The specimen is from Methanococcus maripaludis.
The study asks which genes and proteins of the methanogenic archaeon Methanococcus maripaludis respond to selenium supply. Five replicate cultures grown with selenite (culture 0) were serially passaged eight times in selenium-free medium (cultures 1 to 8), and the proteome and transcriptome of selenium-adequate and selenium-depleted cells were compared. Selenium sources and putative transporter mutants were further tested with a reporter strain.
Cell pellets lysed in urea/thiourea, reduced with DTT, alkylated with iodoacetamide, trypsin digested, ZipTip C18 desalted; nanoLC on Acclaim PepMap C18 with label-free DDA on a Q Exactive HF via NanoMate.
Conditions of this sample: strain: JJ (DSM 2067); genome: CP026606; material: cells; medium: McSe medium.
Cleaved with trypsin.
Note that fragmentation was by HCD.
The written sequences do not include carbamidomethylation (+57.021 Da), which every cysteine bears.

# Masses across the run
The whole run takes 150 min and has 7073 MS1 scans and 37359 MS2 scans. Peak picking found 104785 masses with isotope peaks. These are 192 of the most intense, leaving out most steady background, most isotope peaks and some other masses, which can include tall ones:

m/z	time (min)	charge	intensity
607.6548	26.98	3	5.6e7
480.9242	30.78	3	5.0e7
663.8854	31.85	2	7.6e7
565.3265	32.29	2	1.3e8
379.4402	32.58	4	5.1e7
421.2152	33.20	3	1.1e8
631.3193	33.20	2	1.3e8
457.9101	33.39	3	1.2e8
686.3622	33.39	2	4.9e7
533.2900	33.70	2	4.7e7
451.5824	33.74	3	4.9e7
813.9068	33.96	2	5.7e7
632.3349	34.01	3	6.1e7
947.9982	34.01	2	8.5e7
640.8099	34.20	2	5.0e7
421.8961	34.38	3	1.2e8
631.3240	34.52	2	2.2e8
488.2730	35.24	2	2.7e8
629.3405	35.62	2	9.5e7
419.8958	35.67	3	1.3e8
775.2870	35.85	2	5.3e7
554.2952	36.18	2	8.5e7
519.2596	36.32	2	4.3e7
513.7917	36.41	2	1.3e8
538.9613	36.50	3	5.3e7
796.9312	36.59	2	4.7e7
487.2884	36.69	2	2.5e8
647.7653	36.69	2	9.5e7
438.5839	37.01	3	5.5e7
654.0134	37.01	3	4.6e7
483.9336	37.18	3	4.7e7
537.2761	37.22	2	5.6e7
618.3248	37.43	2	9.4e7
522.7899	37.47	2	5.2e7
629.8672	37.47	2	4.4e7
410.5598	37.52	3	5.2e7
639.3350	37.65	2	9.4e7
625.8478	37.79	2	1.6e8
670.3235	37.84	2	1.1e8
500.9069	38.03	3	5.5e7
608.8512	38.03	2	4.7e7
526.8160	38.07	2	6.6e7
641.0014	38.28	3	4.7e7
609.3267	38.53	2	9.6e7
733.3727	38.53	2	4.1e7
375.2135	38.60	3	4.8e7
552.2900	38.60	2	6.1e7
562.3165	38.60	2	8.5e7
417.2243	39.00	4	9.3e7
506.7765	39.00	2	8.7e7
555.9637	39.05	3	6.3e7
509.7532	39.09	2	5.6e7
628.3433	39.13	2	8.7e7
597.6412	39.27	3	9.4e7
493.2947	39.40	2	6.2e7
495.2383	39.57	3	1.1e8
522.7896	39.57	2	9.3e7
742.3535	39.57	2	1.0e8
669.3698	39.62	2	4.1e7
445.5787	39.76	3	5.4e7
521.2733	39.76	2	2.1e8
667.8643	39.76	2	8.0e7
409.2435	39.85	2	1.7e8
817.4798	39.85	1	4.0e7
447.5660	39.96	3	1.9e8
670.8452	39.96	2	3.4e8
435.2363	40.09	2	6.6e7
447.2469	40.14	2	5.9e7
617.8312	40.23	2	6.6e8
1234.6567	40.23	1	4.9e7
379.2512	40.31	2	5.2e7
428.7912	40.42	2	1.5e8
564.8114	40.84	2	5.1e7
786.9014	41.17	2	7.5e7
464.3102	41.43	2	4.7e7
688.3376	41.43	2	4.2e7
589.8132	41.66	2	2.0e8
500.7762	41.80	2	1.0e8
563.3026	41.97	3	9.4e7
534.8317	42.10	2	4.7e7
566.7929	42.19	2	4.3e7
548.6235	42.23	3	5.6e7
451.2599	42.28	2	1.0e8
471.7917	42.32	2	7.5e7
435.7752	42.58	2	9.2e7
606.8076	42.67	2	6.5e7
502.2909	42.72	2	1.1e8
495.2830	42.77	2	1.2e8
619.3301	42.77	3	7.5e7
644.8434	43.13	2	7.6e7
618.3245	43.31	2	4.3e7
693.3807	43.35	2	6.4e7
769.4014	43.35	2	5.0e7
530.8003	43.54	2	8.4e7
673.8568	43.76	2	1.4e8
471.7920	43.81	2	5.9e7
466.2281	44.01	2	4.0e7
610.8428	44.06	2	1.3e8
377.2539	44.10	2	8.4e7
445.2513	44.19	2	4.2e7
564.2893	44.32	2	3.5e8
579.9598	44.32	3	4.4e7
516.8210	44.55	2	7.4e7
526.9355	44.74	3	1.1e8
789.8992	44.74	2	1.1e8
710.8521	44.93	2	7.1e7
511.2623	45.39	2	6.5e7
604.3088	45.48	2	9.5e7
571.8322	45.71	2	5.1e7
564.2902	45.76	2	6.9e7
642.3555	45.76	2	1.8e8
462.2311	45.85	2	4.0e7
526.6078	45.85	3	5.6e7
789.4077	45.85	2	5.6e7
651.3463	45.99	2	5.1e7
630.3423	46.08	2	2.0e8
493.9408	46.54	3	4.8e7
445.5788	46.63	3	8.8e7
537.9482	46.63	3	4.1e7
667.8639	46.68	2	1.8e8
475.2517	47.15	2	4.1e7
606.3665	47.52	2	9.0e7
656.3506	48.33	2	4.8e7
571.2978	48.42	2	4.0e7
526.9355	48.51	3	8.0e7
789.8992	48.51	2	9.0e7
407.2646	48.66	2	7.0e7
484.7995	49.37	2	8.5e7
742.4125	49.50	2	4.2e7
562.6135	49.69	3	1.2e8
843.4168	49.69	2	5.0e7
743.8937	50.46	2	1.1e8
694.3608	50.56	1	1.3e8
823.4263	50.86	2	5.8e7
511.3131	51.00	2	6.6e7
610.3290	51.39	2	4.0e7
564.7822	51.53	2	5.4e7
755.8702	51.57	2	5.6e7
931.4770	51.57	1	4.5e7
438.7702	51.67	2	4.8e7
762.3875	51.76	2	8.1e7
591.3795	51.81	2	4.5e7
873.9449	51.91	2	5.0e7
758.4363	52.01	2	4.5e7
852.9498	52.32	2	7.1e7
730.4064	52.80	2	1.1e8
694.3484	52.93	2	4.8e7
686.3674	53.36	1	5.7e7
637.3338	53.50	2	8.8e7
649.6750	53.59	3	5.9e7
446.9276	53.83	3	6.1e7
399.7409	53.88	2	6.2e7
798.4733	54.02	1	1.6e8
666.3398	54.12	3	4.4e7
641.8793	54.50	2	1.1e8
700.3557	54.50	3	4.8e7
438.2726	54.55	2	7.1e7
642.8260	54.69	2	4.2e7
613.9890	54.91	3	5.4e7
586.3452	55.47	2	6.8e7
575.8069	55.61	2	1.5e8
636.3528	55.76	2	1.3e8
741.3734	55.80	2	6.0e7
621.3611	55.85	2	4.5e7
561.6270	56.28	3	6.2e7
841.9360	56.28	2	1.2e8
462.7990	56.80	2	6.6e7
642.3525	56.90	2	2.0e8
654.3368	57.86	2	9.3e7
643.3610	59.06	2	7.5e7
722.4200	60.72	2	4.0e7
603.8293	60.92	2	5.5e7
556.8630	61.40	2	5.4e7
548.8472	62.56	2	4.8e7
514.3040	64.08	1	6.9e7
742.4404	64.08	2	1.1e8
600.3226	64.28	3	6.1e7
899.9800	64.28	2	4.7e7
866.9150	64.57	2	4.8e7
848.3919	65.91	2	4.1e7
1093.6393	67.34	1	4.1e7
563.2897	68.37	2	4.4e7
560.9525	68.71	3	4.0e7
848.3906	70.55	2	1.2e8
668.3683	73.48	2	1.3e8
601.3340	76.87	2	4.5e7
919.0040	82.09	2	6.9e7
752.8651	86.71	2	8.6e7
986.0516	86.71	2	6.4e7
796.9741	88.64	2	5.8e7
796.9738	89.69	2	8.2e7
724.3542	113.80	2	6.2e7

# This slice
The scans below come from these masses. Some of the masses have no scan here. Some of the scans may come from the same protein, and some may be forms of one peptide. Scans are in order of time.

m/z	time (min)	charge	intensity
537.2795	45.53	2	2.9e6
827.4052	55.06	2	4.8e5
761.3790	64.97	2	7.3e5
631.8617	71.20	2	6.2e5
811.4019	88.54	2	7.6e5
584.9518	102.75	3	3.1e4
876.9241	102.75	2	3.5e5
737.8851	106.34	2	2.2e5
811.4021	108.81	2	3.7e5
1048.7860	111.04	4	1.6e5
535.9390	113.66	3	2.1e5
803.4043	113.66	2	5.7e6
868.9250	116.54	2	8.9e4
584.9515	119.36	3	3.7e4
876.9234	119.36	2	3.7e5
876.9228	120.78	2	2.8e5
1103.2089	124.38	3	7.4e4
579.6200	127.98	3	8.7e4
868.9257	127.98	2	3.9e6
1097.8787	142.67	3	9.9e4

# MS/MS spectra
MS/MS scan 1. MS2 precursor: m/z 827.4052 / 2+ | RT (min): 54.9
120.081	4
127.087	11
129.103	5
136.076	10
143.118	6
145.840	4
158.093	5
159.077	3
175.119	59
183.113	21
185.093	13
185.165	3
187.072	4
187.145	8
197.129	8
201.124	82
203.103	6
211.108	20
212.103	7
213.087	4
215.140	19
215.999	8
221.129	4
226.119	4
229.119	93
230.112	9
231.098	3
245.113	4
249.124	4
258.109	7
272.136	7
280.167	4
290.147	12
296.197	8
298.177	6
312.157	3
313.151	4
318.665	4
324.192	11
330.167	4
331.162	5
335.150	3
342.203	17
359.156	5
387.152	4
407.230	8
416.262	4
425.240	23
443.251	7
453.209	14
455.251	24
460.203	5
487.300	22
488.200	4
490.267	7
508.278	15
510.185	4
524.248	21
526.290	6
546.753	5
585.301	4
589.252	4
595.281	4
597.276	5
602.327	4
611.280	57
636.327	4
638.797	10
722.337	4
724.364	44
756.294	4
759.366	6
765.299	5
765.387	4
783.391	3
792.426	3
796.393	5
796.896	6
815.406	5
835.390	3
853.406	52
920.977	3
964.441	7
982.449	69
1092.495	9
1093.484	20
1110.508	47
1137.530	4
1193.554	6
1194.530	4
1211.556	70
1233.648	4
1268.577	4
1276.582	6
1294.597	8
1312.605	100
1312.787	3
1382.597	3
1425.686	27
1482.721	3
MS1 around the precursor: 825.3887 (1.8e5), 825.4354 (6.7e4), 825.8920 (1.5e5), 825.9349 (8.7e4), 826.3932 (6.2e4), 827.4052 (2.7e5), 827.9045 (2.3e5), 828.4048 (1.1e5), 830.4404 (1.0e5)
Assignments: [(1312.605, "y11"), (229.119, "b2"), (201.124, "a2"), (1211.556, "y10"), (982.449, "y8"), (175.119, "y1"), (611.280, "y5"), (853.406, "y7"), (1110.508, "y9"), (724.364, "y6"), (1425.686, "y12"), (425.240, "b4-H2O"), (524.248, "y4"), (1093.484, "y9-NH3"), (211.108, "b2-H2O"), (215.140, "internal-IT"), (342.203, "b3"), (453.209, "y3"), (185.093, "internal-TT-H2O"), (290.147, "y2"), (324.192, "b3-H2O"), (136.076, "Imm-Y"), (1092.495, "y9-H2O"), (230.112, "internal-TQ"), (1294.597, "y11-H2O"), (187.145, "internal-IT-CO"), (197.129, "internal-IT-H2O"), (272.136, "y2-H2O"), (443.251, "b4"), (964.441, "y8-H2O"), (212.103, "internal-TQ-H2O"), (258.109, "internal-QE"), (526.290, "b5-H2O"), (1193.554, "y10-H2O"), (203.103, "internal-TT"), (359.156, "internal-TQE"), (546.753, "y9-H2O^2+"), (460.203, "internal-TTQE"), (158.093, "y1-NH3"), (331.162, "internal-TTQ"), (597.276, "y10-H2O^2+"), (313.151, "internal-TTQ-H2O"), (488.200, "internal-TQEE"), (1194.530, "y10-NH3"), (330.167, "internal-ELS"), (387.152, "internal-QEE"), (783.391, "b7-H2O"), (312.157, "internal-ELS-H2O"), (835.390, "y7-H2O"), (159.077, "internal-SA")]
Sequence: EVITTQEELSAYDR (99%)

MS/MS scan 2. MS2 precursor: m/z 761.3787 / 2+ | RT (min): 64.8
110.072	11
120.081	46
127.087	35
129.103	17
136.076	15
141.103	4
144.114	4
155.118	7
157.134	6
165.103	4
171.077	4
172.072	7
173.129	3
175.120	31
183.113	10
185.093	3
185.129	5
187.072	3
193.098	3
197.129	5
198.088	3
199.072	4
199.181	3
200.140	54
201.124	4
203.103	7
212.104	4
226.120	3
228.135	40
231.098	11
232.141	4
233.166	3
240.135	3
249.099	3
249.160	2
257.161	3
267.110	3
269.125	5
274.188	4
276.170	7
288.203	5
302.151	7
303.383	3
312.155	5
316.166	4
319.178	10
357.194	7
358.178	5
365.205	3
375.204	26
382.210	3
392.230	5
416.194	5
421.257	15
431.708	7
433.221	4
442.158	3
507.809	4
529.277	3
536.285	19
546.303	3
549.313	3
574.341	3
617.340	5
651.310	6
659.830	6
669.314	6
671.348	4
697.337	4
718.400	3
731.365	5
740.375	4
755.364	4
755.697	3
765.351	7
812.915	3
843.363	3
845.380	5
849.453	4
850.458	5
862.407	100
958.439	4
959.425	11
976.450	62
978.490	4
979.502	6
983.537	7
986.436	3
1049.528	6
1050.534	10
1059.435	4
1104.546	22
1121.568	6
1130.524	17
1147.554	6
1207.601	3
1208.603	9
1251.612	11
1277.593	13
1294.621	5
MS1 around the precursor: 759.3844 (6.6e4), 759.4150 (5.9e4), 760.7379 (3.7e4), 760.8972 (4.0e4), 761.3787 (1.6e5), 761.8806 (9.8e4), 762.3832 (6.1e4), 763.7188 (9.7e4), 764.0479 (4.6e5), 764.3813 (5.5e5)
Assignments: [(862.407, "y7"), (976.450, "y8"), (200.140, "a2"), (120.081, "Imm-F"), (228.135, "b2"), (175.120, "y1"), (375.204, "b3"), (536.285, "y4"), (1130.524, "y9-NH3"), (421.257, "y3"), (1277.593, "y10-NH3"), (959.425, "y8-NH3"), (319.178, "internal-FK[Carbamyl]"), (357.194, "b3-H2O"), (765.351, "y6"), (431.708, "y7^2+"), (1147.554, "y9"), (651.310, "y5"), (1294.621, "y10"), (845.380, "y7-NH3"), (358.178, "b3-NH3"), (212.104, "internal-NP"), (740.375, "b6-NH3"), (433.221, "internal-FK[Carbamyl]N"), (274.188, "y2"), (958.439, "y8-H2O"), (546.303, "b4"), (257.161, "y2-NH3"), (442.158, "internal-PNDD"), (529.277, "b4-NH3")]
Sequence: NLFK[Carbamyl]NPNDDFVR (90%)

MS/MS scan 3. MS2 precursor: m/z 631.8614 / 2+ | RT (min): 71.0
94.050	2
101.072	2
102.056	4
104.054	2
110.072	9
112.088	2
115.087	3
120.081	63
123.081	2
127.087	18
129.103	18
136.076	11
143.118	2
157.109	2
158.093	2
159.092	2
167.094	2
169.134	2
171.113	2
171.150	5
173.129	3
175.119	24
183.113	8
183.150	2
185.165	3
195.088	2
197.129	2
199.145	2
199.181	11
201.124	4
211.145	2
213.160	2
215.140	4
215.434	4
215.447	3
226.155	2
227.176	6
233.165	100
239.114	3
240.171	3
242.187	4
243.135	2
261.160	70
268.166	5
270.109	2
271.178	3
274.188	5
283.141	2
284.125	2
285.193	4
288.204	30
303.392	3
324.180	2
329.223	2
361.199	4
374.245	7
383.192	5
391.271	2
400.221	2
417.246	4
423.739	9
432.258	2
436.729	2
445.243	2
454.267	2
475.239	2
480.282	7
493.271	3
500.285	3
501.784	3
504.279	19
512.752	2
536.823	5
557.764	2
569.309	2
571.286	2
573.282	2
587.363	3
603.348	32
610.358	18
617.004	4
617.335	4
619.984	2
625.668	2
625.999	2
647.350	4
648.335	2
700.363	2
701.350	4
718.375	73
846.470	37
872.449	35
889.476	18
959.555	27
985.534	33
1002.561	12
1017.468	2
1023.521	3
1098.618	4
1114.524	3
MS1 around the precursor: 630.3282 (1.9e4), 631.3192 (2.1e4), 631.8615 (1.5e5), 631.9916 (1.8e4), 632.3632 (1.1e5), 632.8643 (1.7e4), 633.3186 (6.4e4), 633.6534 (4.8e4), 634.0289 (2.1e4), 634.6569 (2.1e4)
Assignments: [(233.165, "a2"), (718.375, "y6"), (261.160, "b2"), (120.081, "Imm-F"), (846.470, "b7"), (872.449, "y7-NH3"), (985.534, "y8-NH3"), (603.348, "y5"), (288.204, "y2"), (175.119, "y1"), (504.279, "y4"), (889.476, "y7"), (1002.561, "y8"), (199.181, "internal-LI-CO"), (423.739, "b7^2+"), (374.245, "b3"), (227.176, "internal-LI"), (285.193, "internal-IK[Carbamyl]"), (215.140, "internal-EI-CO"), (417.246, "y3"), (701.350, "y6-NH3"), (102.056, "Imm-E"), (1098.618, "y9-NH3"), (501.784, "y8^2+"), (493.271, "y8-NH3^2+"), (271.178, "y2-NH3"), (243.135, "internal-EI"), (400.221, "y3-NH3"), (445.243, "y7^2+"), (700.363, "y6-H2O"), (436.729, "y7-NH3^2+"), (112.088, "Imm-R-NH3"), (157.109, "y1-H2O"), (158.093, "y1-NH3")]
Sequence: FLIK[Carbamyl]DVSEIR (90%)

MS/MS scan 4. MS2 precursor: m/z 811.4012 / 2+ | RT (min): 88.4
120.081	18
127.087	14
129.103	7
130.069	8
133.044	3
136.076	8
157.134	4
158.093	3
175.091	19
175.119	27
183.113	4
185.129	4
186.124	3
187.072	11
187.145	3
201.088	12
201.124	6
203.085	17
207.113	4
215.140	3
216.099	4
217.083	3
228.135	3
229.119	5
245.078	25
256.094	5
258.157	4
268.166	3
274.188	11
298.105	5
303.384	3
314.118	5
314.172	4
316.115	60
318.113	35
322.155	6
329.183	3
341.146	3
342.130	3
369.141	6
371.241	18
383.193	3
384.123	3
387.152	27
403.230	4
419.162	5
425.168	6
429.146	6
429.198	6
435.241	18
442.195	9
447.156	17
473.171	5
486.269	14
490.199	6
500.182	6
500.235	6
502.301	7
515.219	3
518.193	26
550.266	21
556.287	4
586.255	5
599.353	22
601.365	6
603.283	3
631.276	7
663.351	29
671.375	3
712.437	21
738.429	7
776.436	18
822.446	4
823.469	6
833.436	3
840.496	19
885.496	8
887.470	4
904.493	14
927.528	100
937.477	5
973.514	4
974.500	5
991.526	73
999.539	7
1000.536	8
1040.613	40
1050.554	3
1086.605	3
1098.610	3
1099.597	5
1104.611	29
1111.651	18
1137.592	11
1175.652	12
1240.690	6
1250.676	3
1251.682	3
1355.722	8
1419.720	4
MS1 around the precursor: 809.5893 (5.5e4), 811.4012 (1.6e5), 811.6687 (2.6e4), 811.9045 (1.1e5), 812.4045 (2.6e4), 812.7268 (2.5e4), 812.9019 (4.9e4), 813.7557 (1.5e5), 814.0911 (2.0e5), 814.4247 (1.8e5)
Assignments: [(927.528, "y8-CH4SO"), (991.526, "y8"), (316.115, "internal-ADE"), (1040.613, "y9-CH4SO"), (318.113, "b3"), (663.351, "y5"), (1104.611, "y9"), (387.152, "internal-ADEA"), (175.119, "y1"), (518.193, "b5"), (599.353, "y5-CH4SO"), (550.266, "y4"), (712.437, "y6-CH4SO"), (175.091, "a2"), (840.496, "y7-CH4SO"), (1111.651, "y10-CH4SO"), (435.241, "y3"), (371.241, "y3-CH4SO"), (776.436, "y6"), (447.156, "b4"), (203.085, "b2"), (904.493, "y7"), (486.269, "y4-CH4SO"), (1175.652, "y10"), (1355.722, "y12-CH4SO"), (631.276, "b6"), (429.146, "b4-H2O"), (500.182, "b5-H2O"), (429.198, "internal-DEAI"), (322.155, "y2"), (490.199, "a5"), (1240.690, "y11-CH4SO"), (419.162, "a4"), (974.500, "y8-NH3"), (298.105, "internal-ADE-H2O"), (314.172, "internal-EAI"), (973.514, "y8-H2O"), (258.157, "y2-CH4SO"), (887.470, "y7-NH3"), (1419.720, "y12"), (603.283, "a6"), (1086.605, "y9-H2O"), (329.183, "internal-ISQ"), (158.093, "y1-NH3")]
Sequence: MADEAISQILDLM[Oxidation]R (99%)

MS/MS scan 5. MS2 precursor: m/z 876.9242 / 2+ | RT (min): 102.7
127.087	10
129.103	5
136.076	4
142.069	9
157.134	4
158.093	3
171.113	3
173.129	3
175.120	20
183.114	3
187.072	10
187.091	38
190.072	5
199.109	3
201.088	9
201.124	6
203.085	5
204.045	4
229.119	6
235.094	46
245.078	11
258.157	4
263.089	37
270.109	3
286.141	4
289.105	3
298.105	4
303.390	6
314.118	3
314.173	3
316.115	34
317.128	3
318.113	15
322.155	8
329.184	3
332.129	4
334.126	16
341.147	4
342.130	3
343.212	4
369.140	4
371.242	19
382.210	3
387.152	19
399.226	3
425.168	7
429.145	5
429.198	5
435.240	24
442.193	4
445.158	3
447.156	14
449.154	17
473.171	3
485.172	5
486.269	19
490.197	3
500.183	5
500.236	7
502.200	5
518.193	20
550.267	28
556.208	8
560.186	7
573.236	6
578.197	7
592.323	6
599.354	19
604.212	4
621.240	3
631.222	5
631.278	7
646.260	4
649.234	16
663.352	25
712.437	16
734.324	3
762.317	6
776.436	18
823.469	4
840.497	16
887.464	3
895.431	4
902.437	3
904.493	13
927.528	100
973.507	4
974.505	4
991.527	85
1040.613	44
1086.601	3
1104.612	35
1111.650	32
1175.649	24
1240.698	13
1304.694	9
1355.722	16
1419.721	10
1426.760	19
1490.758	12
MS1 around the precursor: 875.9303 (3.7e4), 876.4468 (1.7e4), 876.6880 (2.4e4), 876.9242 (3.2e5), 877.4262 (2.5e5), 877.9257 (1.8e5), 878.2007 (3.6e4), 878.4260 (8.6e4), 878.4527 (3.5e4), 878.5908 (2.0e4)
Compared with scan 4, the neutral mass is about 131.05 Da heavier. Recurring here: that scan's y4, y5, y6, y7, y8, y9, y10 and y12. Moved by the same mass: that scan's b2 to 334.126 (b3 here), b3 to 449.154 (b4 here), b4 to 578.197 (b5 here), b5 to 649.234 (b6 here), b6 to 762.317 (b7 here).
Assignments: [(927.528, "y8-CH4SO"), (991.527, "y8"), (235.094, "a2"), (1040.613, "y9-CH4SO"), (263.089, "b2"), (1104.612, "y9"), (316.115, "b3-H2O"), (1111.650, "y10-CH4SO"), (550.267, "y4"), (663.352, "y5"), (1175.649, "y10"), (435.240, "y3"), (175.120, "y1"), (371.242, "y3-CH4SO"), (486.269, "y4-CH4SO"), (1426.760, "y13-CH4SO"), (599.354, "y5-CH4SO"), (387.152, "internal-ADEA"), (776.436, "y6"), (449.154, "b4"), (712.437, "y6-CH4SO"), (334.126, "b3"), (649.234, "b6"), (840.497, "y7-CH4SO"), (1355.722, "y12-CH4SO"), (318.113, "internal-MAD"), (447.156, "internal-MADE"), (1240.698, "y11-CH4SO"), (904.493, "y7"), (1490.758, "y13"), (245.078, "b2-H2O"), (187.072, "internal-AD"), (1419.721, "y12"), (1304.694, "y11"), (201.088, "internal-EA"), (322.155, "y2"), (578.197, "b5"), (560.186, "b5-H2O"), (762.317, "b7"), (229.119, "internal-LD"), (201.124, "internal-IS"), (429.198, "internal-DEAI"), (631.222, "b6-H2O"), (203.085, "internal-MA"), (974.505, "y8-NH3"), (258.157, "y2-CH4SO"), (314.173, "internal-EAI"), (173.129, "internal-IS-CO"), (621.240, "a6"), (887.464, "y7-NH3"), (183.114, "internal-IS-H2O"), (734.324, "a7"), (1086.601, "y9-H2O"), (329.184, "internal-ISQ"), (158.093, "y1-NH3")]
Sequence: MMADEAISQILDLM[Oxidation]R (99%)

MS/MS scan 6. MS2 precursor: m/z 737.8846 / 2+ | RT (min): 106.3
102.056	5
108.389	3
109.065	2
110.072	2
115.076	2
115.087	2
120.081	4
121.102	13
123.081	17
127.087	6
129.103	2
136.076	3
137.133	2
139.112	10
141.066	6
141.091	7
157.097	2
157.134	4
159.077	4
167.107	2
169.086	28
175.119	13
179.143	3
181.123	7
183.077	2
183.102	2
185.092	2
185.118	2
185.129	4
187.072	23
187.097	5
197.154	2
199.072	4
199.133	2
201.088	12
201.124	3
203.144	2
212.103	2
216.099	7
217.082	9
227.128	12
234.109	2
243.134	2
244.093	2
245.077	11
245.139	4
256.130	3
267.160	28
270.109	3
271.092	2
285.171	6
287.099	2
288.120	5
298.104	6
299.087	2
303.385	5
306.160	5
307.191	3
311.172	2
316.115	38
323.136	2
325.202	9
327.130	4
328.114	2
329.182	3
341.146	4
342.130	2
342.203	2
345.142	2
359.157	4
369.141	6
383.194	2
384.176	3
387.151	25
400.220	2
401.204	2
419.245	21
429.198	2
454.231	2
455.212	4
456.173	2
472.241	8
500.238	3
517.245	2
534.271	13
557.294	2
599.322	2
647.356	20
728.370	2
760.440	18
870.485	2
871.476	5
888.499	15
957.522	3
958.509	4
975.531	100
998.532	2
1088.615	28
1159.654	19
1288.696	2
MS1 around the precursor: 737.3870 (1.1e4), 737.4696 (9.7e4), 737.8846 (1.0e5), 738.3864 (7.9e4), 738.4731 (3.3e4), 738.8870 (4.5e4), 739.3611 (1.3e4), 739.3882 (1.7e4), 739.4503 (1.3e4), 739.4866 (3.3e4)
Assignments: [(975.531, "y8"), (316.115, "b3"), (1088.615, "y9"), (387.151, "b4"), (187.072, "b2"), (419.245, "y3"), (647.356, "y5"), (1159.654, "y10"), (760.440, "y6"), (888.499, "y7"), (175.119, "y1"), (534.271, "y4"), (201.088, "internal-EA"), (245.077, "internal-DE"), (217.082, "internal-DE-CO"), (472.241, "a5"), (216.099, "internal-SQ"), (369.141, "b4-H2O"), (298.104, "b3-H2O"), (288.120, "a3"), (871.476, "y7-NH3"), (102.056, "Imm-E"), (306.160, "y2"), (159.077, "a2"), (359.157, "a4"), (185.129, "internal-AI"), (157.134, "internal-AI-CO"), (958.509, "y8-NH3"), (957.522, "y8-H2O"), (329.182, "internal-ISQ"), (201.124, "internal-IS"), (500.238, "b5"), (400.220, "internal-AISQ"), (1288.696, "y11"), (401.204, "internal-EAIS"), (870.485, "y7-H2O"), (311.172, "internal-ISQ-H2O"), (429.198, "internal-DEAI"), (342.203, "internal-ILD"), (183.077, "internal-EA-H2O"), (517.245, "y4-NH3")]
Sequence: ADEAISQILDLMR (99%)

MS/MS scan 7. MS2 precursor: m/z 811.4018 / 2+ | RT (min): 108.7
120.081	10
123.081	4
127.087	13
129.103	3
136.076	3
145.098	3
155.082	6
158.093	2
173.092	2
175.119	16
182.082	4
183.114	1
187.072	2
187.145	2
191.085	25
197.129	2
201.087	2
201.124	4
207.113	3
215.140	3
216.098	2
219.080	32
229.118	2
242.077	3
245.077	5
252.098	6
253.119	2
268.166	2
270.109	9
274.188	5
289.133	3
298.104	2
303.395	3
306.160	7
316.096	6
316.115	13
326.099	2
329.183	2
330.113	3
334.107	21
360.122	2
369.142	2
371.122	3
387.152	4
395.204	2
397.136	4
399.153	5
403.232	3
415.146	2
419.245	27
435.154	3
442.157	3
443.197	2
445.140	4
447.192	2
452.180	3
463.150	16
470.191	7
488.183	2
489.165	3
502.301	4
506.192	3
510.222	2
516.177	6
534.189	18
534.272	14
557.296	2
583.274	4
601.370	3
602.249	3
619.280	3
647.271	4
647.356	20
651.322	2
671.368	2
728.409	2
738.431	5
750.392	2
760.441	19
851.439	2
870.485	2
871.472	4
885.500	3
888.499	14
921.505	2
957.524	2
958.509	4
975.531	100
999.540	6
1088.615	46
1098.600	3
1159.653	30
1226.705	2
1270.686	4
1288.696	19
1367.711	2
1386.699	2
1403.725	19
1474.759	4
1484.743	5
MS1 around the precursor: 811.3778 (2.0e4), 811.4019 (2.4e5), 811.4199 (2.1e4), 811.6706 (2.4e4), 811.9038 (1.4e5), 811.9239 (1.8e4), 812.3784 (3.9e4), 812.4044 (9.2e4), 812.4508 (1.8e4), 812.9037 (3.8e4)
Against scan 6, the neutral mass is about 147.03 Da heavier. Shared peaks include that scan's y4, y5, y6, y7, y8, y9, y10 and y11. Shifted by that mass: that scan's b2 to 334.107 (b3 here), b3 to 463.150 (b4 here), b4 to 534.189 (b5 here), b5 to 647.271 (b6 here).
Assignments: [(975.531, "y8"), (1088.615, "y9"), (219.080, "b2"), (1159.653, "y10"), (419.245, "y3"), (191.085, "a2"), (334.107, "b3"), (647.356, "y5"), (1288.696, "y11"), (1403.725, "y12"), (760.441, "y6"), (534.189, "b5"), (175.119, "y1"), (463.150, "b4"), (888.499, "y7"), (534.272, "y4"), (316.115, "internal-ADE"), (270.109, "b3-CH4SO"), (306.160, "y2"), (470.191, "b5-CH4SO"), (516.177, "b5-H2O"), (155.082, "b2-CH4SO"), (316.096, "b3-H2O"), (399.153, "b4-CH4SO"), (245.077, "internal-DE"), (647.271, "b6"), (201.124, "internal-IS"), (445.140, "b4-H2O"), (387.152, "internal-ADEA"), (583.274, "b6-CH4SO"), (958.509, "y8-NH3"), (1474.759, "y13"), (871.472, "y7-NH3"), (1270.686, "y11-H2O"), (506.192, "a5"), (619.280, "a6"), (435.154, "a4"), (289.133, "y2-NH3"), (216.098, "internal-SQ"), (173.092, "internal-EA-CO"), (229.118, "internal-LD"), (957.524, "y8-H2O"), (298.104, "internal-ADE-H2O"), (329.183, "internal-ISQ"), (1386.699, "y12-NH3"), (158.093, "y1-NH3"), (870.485, "y7-H2O"), (201.087, "internal-EA"), (187.072, "internal-AD"), (183.114, "internal-IS-H2O")]
Sequence: M[Oxidation]ADEAISQILDLMR (99%)

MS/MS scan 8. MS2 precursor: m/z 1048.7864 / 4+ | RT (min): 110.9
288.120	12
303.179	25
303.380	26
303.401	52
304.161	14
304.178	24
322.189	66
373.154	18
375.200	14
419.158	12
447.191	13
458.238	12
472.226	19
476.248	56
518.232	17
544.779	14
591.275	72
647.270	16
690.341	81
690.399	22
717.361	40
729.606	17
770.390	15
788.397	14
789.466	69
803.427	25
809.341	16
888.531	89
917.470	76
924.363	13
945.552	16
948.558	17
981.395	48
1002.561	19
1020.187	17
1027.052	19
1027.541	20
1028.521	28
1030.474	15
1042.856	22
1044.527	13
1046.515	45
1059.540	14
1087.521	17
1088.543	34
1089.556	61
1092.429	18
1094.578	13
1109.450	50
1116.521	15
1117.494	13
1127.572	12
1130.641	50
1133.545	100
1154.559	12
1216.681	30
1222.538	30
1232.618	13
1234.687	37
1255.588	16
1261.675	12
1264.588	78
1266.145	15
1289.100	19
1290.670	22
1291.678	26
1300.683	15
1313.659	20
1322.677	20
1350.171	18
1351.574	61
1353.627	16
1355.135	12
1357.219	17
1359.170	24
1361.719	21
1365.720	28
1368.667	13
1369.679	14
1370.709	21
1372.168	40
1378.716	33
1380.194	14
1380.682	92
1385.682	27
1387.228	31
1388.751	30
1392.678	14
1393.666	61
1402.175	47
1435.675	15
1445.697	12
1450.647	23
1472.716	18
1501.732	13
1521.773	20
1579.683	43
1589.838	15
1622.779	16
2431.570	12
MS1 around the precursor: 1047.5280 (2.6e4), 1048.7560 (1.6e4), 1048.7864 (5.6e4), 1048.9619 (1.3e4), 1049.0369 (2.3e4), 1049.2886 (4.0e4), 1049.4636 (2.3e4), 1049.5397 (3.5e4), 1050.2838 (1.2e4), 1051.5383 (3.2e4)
Assignments: nothing assigned
Sequence: unidentified

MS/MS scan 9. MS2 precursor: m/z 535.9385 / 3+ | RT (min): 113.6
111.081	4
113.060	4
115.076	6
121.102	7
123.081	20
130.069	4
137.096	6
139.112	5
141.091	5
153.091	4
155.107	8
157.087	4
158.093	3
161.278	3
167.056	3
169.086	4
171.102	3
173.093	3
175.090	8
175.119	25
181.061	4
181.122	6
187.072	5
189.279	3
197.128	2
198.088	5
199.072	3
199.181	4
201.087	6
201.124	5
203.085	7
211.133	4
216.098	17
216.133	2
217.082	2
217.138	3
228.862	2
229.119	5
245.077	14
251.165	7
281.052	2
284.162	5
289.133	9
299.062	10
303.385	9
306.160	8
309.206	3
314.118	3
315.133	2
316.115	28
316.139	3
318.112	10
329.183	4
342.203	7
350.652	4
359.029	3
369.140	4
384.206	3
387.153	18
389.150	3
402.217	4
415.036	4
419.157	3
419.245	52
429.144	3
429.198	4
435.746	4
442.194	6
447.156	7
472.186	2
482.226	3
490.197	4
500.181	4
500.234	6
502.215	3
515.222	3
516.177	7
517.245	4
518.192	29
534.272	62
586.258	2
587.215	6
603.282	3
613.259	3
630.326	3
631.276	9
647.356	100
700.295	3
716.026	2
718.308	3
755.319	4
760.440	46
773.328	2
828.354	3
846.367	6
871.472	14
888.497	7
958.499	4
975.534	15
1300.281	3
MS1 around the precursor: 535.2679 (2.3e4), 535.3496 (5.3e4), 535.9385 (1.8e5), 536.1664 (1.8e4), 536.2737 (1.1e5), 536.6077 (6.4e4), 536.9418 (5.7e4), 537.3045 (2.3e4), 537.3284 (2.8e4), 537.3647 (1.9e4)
Compared with scan 4, this peptide measures about 15.99 Da lighter. Recurring here: that scan's b2, b3, b4, b5, b6 and y1. Moved by the same mass: that scan's y2 to 306.160, y3 to 419.245, y4 to 534.272, y5 to 647.356, y6 to 760.440.
Assignments: [(647.356, "y5"), (534.272, "y4"), (419.245, "y3"), (760.440, "y6"), (518.192, "b5"), (316.115, "internal-ADE"), (175.119, "y1"), (387.153, "internal-ADEA"), (216.098, "internal-SQ"), (975.534, "y8"), (245.077, "internal-DE"), (871.472, "y7-NH3"), (318.112, "b3"), (289.133, "y2-NH3"), (631.276, "b6"), (175.090, "a2"), (306.160, "y2"), (203.085, "b2"), (447.156, "b4"), (342.203, "internal-ILD"), (888.497, "y7"), (201.087, "internal-EA"), (846.367, "b8"), (201.124, "internal-IS"), (187.072, "internal-AD"), (198.088, "internal-SQ-H2O"), (229.119, "internal-LD"), (435.746, "y7-H2O^2+"), (500.181, "b5-H2O"), (958.499, "y8-NH3"), (490.197, "a5"), (329.183, "internal-ISQ"), (402.217, "y3-NH3"), (429.198, "internal-DEAI"), (517.245, "y4-NH3"), (700.295, "b7-H2O"), (603.282, "a6"), (630.326, "y5-NH3"), (429.144, "b4-H2O"), (158.093, "y1-NH3"), (173.093, "internal-EA-CO"), (718.308, "b7"), (828.354, "b8-H2O"), (419.157, "a4"), (217.082, "internal-DE-CO")]
Sequence: MADEAISQILDLMR (99%)

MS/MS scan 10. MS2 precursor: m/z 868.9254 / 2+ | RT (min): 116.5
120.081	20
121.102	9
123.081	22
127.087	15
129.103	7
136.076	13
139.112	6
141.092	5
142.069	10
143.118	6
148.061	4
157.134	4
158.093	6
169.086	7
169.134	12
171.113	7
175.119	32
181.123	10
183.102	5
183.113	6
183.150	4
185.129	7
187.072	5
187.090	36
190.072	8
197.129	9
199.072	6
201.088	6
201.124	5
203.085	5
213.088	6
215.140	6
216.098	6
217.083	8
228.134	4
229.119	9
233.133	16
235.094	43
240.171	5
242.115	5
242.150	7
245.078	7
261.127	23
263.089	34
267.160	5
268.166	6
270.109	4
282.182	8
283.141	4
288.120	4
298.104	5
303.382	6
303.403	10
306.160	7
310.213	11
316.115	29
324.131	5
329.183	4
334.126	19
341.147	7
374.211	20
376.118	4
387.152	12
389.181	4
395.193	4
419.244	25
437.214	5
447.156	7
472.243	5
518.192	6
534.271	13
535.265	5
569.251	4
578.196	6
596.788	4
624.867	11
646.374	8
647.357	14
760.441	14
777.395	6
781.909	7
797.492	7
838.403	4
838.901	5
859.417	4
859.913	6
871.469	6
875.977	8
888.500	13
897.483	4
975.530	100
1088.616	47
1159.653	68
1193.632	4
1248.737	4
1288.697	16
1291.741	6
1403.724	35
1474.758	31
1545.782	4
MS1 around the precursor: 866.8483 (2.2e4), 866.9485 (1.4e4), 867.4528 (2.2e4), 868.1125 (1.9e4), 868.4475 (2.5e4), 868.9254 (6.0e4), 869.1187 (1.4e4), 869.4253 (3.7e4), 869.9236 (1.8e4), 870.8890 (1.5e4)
Relative to scan 5, the neutral mass is about 16.00 Da lighter. Recurring here: scan 5's b2, b3, b5 and y1. Moved by the same mass: scan 5's y2 to 306.160, y3 to 419.244, y4 to 534.271, y5 to 647.357, y6 to 760.441.
Assignments: [(975.530, "y8"), (1159.653, "y10"), (1088.616, "y9"), (235.094, "a2"), (1403.724, "y12"), (263.089, "b2"), (175.119, "y1"), (1474.758, "y13"), (316.115, "b3-H2O"), (419.244, "y3"), (334.126, "b3"), (1288.697, "y11"), (760.441, "y6"), (647.357, "y5"), (534.271, "y4"), (888.500, "y7"), (387.152, "internal-ADEA"), (229.119, "internal-LD"), (306.160, "y2"), (245.078, "b2-H2O"), (447.156, "internal-MADE"), (185.129, "internal-AI"), (242.150, "internal-QI"), (871.469, "y7-NH3"), (859.913, "p-H2O^2+"), (578.196, "b5"), (201.088, "internal-EA"), (158.093, "y1-NH3"), (183.113, "internal-IS-H2O"), (216.098, "internal-SQ"), (201.124, "internal-IS"), (187.072, "internal-AD"), (203.085, "internal-MA"), (157.134, "internal-AI-CO"), (329.183, "internal-ISQ")]
Sequence: MMADEAISQILDLMR (99%)

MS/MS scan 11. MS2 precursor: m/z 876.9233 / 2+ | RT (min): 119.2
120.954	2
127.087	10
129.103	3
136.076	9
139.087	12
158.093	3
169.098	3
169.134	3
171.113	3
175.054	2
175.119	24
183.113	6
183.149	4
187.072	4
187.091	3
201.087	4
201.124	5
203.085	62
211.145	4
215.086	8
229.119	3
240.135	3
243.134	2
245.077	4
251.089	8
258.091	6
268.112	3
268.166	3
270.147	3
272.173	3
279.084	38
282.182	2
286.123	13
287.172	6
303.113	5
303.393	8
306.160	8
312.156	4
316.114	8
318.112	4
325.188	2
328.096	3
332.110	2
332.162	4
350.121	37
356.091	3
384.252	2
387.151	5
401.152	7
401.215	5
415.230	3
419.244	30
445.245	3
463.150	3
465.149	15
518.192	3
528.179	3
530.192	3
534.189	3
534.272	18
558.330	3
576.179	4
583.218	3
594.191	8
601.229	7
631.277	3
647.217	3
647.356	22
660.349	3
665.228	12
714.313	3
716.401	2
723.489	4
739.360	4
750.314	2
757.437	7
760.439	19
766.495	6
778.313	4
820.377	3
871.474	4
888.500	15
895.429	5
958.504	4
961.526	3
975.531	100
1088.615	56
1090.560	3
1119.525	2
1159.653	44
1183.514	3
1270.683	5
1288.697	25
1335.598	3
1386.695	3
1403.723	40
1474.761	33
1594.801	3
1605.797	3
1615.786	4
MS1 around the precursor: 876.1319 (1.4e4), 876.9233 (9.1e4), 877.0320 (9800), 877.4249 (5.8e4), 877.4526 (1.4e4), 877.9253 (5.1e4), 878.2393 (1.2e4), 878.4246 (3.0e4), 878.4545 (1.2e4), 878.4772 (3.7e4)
Relative to scan 10, this peptide measures about 16.00 Da heavier. Shared peaks include that scan's y6, y7, y8, y9, y10, y11, y12 and y13. Moved by the same mass: that scan's b2 to 279.084, b3 to 350.121, b5 to 594.191.
Assignments: [(975.531, "y8"), (203.085, "internal-MA"), (1088.615, "y9"), (1159.653, "y10"), (1403.723, "y12"), (279.084, "b2"), (350.121, "b3"), (1474.761, "y13"), (419.244, "y3"), (1288.697, "y11"), (175.119, "y1"), (647.356, "y5"), (760.439, "y6"), (534.272, "y4"), (465.149, "b4"), (888.500, "y7"), (286.123, "b3-CH4SO"), (665.228, "b6"), (215.086, "b2-CH4SO"), (316.114, "internal-ADE"), (594.191, "b5"), (251.089, "a2"), (306.160, "y2"), (601.229, "b6-CH4SO"), (401.152, "b4-CH4SO"), (183.113, "internal-IS-H2O"), (387.151, "internal-ADEA"), (1270.683, "y11-H2O"), (201.124, "internal-IS"), (187.072, "internal-AD"), (201.087, "internal-EA"), (318.112, "internal-MAD"), (778.313, "b7"), (958.504, "y8-NH3"), (871.474, "y7-NH3"), (245.077, "internal-DE"), (576.179, "b5-H2O"), (530.192, "b5-CH4SO"), (1605.797, "y14"), (229.119, "internal-LD"), (158.093, "y1-NH3"), (714.313, "b7-CH4SO"), (1386.695, "y12-NH3"), (647.217, "b6-H2O"), (332.110, "b3-H2O"), (750.314, "a7")]
Sequence: M[Oxidation]MADEAISQILDLMR (90%); else MM[Oxidation]ADEAISQILDLMR (5%)
Too few site-determining ions to place the modification firmly.

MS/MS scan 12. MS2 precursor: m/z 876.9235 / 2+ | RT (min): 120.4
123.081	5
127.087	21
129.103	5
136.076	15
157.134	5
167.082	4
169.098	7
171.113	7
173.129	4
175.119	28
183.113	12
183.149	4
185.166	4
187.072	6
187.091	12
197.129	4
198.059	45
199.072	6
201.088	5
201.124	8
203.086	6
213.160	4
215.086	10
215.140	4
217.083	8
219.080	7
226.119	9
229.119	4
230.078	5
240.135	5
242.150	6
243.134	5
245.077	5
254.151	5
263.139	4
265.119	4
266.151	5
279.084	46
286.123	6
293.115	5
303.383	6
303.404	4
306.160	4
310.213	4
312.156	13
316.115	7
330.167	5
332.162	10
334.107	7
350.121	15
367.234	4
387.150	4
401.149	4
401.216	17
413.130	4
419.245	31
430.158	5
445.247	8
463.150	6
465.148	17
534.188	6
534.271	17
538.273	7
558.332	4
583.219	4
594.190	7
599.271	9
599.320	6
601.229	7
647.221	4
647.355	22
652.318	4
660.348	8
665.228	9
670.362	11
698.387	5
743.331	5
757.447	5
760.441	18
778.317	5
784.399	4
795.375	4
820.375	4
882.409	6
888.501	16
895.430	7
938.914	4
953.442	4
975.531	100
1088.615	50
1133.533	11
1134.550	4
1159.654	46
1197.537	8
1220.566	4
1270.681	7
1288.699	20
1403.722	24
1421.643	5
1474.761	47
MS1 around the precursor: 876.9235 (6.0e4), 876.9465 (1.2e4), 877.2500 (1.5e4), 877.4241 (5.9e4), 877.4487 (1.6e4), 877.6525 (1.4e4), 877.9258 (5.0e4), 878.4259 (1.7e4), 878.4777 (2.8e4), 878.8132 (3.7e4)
Same precursor as scan 11. A modification may sit on another residue here, which would move the fragments between the two sites. Shared peaks include that scan's y6, y7, y8, y9, y10, y11, y12 and y13.
Assignments: [(975.531, "y8"), (1088.615, "y9"), (1474.761, "y13"), (1159.654, "y10"), (279.084, "b2"), (419.245, "y3"), (175.119, "y1"), (1403.722, "y12"), (647.355, "y5"), (1288.699, "y11"), (760.441, "y6"), (465.148, "b4"), (534.271, "y4"), (888.501, "y7"), (350.121, "b3"), (183.113, "internal-IS-H2O"), (215.086, "b2-CH4SO"), (665.228, "b6"), (217.083, "internal-DE-CO"), (201.124, "internal-IS"), (1270.681, "y11-H2O"), (219.080, "internal-M[Oxidation]A"), (334.107, "internal-M[Oxidation]AD"), (594.190, "b5"), (316.115, "internal-ADE"), (601.229, "b6-CH4SO"), (242.150, "internal-QI"), (286.123, "b3-CH4SO"), (187.072, "internal-AD"), (463.150, "internal-M[Oxidation]ADE"), (201.088, "internal-EA"), (245.077, "internal-DE"), (778.317, "b7"), (306.160, "y2"), (229.119, "internal-LD"), (387.150, "internal-ADEA"), (647.221, "b6-H2O"), (173.129, "internal-IS-CO"), (401.149, "b4-CH4SO")]
Sequence: MM[Oxidation]ADEAISQILDLMR (50%); else M[Oxidation]MADEAISQILDLMR (45%)
Too few site-determining ions to place the modification firmly.

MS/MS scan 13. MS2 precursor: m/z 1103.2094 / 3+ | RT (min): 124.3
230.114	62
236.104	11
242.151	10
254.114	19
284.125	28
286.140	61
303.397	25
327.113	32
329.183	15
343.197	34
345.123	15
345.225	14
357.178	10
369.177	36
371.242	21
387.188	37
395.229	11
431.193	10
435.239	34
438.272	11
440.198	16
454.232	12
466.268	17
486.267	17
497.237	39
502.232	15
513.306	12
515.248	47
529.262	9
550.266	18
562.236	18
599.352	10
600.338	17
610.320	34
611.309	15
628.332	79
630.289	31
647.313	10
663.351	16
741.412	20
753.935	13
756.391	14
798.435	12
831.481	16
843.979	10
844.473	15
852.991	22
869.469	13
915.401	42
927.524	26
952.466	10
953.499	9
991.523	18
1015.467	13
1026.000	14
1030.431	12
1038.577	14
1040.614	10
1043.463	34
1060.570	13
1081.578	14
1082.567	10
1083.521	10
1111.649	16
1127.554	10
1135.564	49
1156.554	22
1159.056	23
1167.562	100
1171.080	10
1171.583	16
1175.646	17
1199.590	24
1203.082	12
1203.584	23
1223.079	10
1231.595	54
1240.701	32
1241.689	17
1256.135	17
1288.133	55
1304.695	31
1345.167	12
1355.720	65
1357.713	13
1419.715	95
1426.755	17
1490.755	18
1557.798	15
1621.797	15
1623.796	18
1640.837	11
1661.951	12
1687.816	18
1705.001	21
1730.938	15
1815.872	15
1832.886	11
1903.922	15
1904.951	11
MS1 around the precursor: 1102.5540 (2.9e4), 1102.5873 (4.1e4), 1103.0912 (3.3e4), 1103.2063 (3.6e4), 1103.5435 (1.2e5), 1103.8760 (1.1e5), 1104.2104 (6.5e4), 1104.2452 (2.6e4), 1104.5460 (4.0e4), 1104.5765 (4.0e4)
Assignments: nothing assigned
Sequence: not identified

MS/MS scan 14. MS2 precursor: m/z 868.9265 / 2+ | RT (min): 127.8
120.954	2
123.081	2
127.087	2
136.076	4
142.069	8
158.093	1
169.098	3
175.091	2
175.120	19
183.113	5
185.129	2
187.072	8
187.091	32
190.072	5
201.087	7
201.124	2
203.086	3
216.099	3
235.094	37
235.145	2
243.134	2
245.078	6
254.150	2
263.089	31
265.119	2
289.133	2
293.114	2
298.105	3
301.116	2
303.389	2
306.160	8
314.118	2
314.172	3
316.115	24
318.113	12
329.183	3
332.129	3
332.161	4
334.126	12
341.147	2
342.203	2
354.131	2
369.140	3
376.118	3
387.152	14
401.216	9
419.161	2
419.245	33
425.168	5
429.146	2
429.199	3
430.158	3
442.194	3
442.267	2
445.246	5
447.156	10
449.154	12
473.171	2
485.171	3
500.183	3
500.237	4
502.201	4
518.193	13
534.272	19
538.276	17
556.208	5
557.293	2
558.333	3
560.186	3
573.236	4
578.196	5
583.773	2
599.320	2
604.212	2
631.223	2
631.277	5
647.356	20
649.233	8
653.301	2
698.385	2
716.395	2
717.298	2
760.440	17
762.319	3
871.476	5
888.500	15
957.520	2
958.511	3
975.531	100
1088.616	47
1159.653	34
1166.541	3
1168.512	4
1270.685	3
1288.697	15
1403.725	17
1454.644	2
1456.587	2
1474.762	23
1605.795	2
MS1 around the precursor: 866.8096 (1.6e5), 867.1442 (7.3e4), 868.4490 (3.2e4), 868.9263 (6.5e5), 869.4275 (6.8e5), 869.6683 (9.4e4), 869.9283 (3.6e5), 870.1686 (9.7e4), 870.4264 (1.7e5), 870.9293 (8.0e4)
The same precursor as scan 10, but 11 min later. Recurring here: scan 10's y6, y7, y8, y9, y10, y11, y12 and y13.
Assignments: [(975.531, "y8"), (1088.616, "y9"), (235.094, "a2"), (1159.653, "y10"), (419.245, "y3"), (263.089, "b2"), (316.115, "b3-H2O"), (1474.762, "y13"), (647.356, "y5"), (534.272, "y4"), (175.120, "y1"), (1403.725, "y12"), (760.440, "y6"), (1288.697, "y11"), (888.500, "y7"), (387.152, "internal-ADEA"), (334.126, "b3"), (449.154, "b4"), (318.113, "internal-MAD"), (447.156, "internal-MADE"), (187.072, "internal-AD"), (649.233, "b6"), (306.160, "y2"), (201.087, "internal-EA"), (245.078, "b2-H2O"), (871.476, "y7-NH3"), (578.196, "b5"), (183.113, "internal-IS-H2O"), (329.183, "internal-ISQ"), (203.086, "internal-MA"), (314.172, "internal-EAI"), (560.186, "b5-H2O"), (216.099, "internal-SQ"), (1270.685, "y11-H2O"), (958.511, "y8-NH3"), (429.199, "internal-DEAI"), (762.319, "b7"), (631.223, "b6-H2O"), (957.520, "y8-H2O"), (201.124, "internal-IS"), (289.133, "y2-NH3"), (1605.795, "y14"), (442.267, "internal-ISQI"), (342.203, "internal-ILD"), (175.091, "internal-MA-CO"), (185.129, "internal-AI"), (158.093, "y1-NH3")]
Sequence: MMADEAISQILDLMR (99%)

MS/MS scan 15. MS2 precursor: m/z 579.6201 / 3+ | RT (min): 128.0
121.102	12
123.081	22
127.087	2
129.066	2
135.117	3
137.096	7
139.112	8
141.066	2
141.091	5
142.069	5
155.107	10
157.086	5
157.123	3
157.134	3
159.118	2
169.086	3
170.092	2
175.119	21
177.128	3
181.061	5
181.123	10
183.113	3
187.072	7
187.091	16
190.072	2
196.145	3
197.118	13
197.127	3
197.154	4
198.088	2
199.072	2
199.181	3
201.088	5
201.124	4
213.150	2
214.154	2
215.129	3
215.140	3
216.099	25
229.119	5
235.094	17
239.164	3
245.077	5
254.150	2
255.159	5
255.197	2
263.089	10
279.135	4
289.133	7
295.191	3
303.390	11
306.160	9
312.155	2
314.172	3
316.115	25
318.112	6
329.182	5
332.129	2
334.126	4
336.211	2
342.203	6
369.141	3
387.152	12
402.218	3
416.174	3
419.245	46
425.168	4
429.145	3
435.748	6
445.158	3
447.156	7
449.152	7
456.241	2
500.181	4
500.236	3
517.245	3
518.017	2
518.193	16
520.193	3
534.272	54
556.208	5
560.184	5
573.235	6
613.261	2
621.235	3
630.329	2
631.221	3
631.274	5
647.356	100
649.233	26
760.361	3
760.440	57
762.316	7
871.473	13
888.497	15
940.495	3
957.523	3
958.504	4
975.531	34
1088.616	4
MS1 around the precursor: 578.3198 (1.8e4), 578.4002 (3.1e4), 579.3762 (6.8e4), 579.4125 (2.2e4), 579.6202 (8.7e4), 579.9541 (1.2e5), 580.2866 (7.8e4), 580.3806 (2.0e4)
The same neutral mass as scan 14, at another charge and at about the same time. Shared peaks include that scan's y2, y3, y4, y5, y6, y7, y8 and y9.
Assignments: [(647.356, "y5"), (760.440, "y6"), (534.272, "y4"), (419.245, "y3"), (975.531, "y8"), (649.233, "b6"), (216.099, "internal-SQ"), (316.115, "b3-H2O"), (175.119, "y1"), (235.094, "a2"), (888.497, "y7"), (871.473, "y7-NH3"), (387.152, "internal-ADEA"), (263.089, "b2"), (306.160, "y2"), (762.316, "b7"), (289.133, "y2-NH3"), (187.072, "internal-AD"), (449.152, "b4"), (447.156, "internal-MADE"), (435.748, "y7-H2O^2+"), (318.112, "internal-MAD"), (342.203, "internal-ILD"), (201.088, "internal-EA"), (329.182, "internal-ISQ"), (245.077, "b2-H2O"), (229.119, "internal-LD"), (560.184, "b5-H2O"), (958.504, "y8-NH3"), (201.124, "internal-IS"), (1088.616, "y9"), (334.126, "b3"), (517.245, "y4-NH3"), (957.523, "y8-H2O"), (631.221, "b6-H2O"), (402.218, "y3-NH3"), (314.172, "internal-EAI"), (183.113, "internal-IS-H2O"), (621.235, "a6"), (630.329, "y5-NH3"), (198.088, "internal-SQ-H2O")]
Sequence: MMADEAISQILDLMR (99%)

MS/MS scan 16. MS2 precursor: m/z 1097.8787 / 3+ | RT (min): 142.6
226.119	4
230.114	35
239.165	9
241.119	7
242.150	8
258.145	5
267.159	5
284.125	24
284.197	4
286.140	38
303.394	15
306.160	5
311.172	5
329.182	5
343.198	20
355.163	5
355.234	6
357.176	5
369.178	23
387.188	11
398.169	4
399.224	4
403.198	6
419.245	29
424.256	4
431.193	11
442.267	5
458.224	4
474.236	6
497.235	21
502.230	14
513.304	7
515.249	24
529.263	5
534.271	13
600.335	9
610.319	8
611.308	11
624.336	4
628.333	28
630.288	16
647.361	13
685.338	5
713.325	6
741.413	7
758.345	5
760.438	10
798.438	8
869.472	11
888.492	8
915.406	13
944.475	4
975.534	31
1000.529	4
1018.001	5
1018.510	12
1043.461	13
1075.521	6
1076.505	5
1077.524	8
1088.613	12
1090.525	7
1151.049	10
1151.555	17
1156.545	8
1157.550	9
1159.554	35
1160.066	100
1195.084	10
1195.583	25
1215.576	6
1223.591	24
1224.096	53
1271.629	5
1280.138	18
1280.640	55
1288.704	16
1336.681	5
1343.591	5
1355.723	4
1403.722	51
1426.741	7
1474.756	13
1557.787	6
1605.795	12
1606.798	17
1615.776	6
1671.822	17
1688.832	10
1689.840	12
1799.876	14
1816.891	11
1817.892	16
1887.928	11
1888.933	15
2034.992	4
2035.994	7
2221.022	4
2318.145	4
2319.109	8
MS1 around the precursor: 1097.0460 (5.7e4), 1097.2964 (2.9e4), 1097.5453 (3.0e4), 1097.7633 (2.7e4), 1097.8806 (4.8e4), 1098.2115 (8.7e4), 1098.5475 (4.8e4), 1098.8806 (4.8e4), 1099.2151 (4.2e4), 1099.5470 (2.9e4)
Assignments: nothing assigned
Sequence: no reliable match

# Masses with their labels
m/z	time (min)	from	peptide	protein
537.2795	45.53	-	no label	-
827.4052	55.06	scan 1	EVITTQEELSAYDR	DNA polymerase III subunit epsilon (A0A2L1C8R5)
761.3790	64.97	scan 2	NLFK[Carbamyl]NPNDDFVR	DNA polymerase III subunit epsilon (A0A2L1C8R5)
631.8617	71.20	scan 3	FLIK[Carbamyl]DVSEIR	DNA polymerase III subunit epsilon (A0A2L1C8R5)
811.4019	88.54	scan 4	MADEAISQILDLM[Oxidation]R	hmd
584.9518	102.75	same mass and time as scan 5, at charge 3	MMADEAISQILDLM[Oxidation]R	hmd
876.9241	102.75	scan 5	MMADEAISQILDLM[Oxidation]R	hmd
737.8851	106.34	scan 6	ADEAISQILDLMR	hmd
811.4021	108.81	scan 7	M[Oxidation]ADEAISQILDLMR	hmd
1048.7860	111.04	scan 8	no label	-
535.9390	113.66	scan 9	MADEAISQILDLMR	hmd
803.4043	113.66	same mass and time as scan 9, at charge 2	MADEAISQILDLMR	hmd
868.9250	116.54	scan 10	MMADEAISQILDLMR	hmd
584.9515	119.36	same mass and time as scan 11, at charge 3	M[Oxidation]MADEAISQILDLMR (site uncertain)	hmd
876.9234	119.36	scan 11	M[Oxidation]MADEAISQILDLMR (site uncertain)	hmd
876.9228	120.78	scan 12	MM[Oxidation]ADEAISQILDLMR (site uncertain)	hmd
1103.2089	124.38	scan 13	no label	-
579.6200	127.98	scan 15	MMADEAISQILDLMR	hmd
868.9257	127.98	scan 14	MMADEAISQILDLMR	hmd
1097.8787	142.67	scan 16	no label	-

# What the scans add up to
- Scans 1, 2 and 3: 3 peptides of DNA polymerase III subunit epsilon (HNP94_001150, A0A2L1C8R5). These scans cover residues 181-202 and 261-274 of its 374 residues.
- Scans 4, 5, 6, 7, 9, 10, 11, 12, 14 and 15: 3 peptides of 5,10-methenyltetrahydromethanopterin hydrogenase (hmd, Q6M0Z1). These scans cover residues 284-298 of its 354 residues.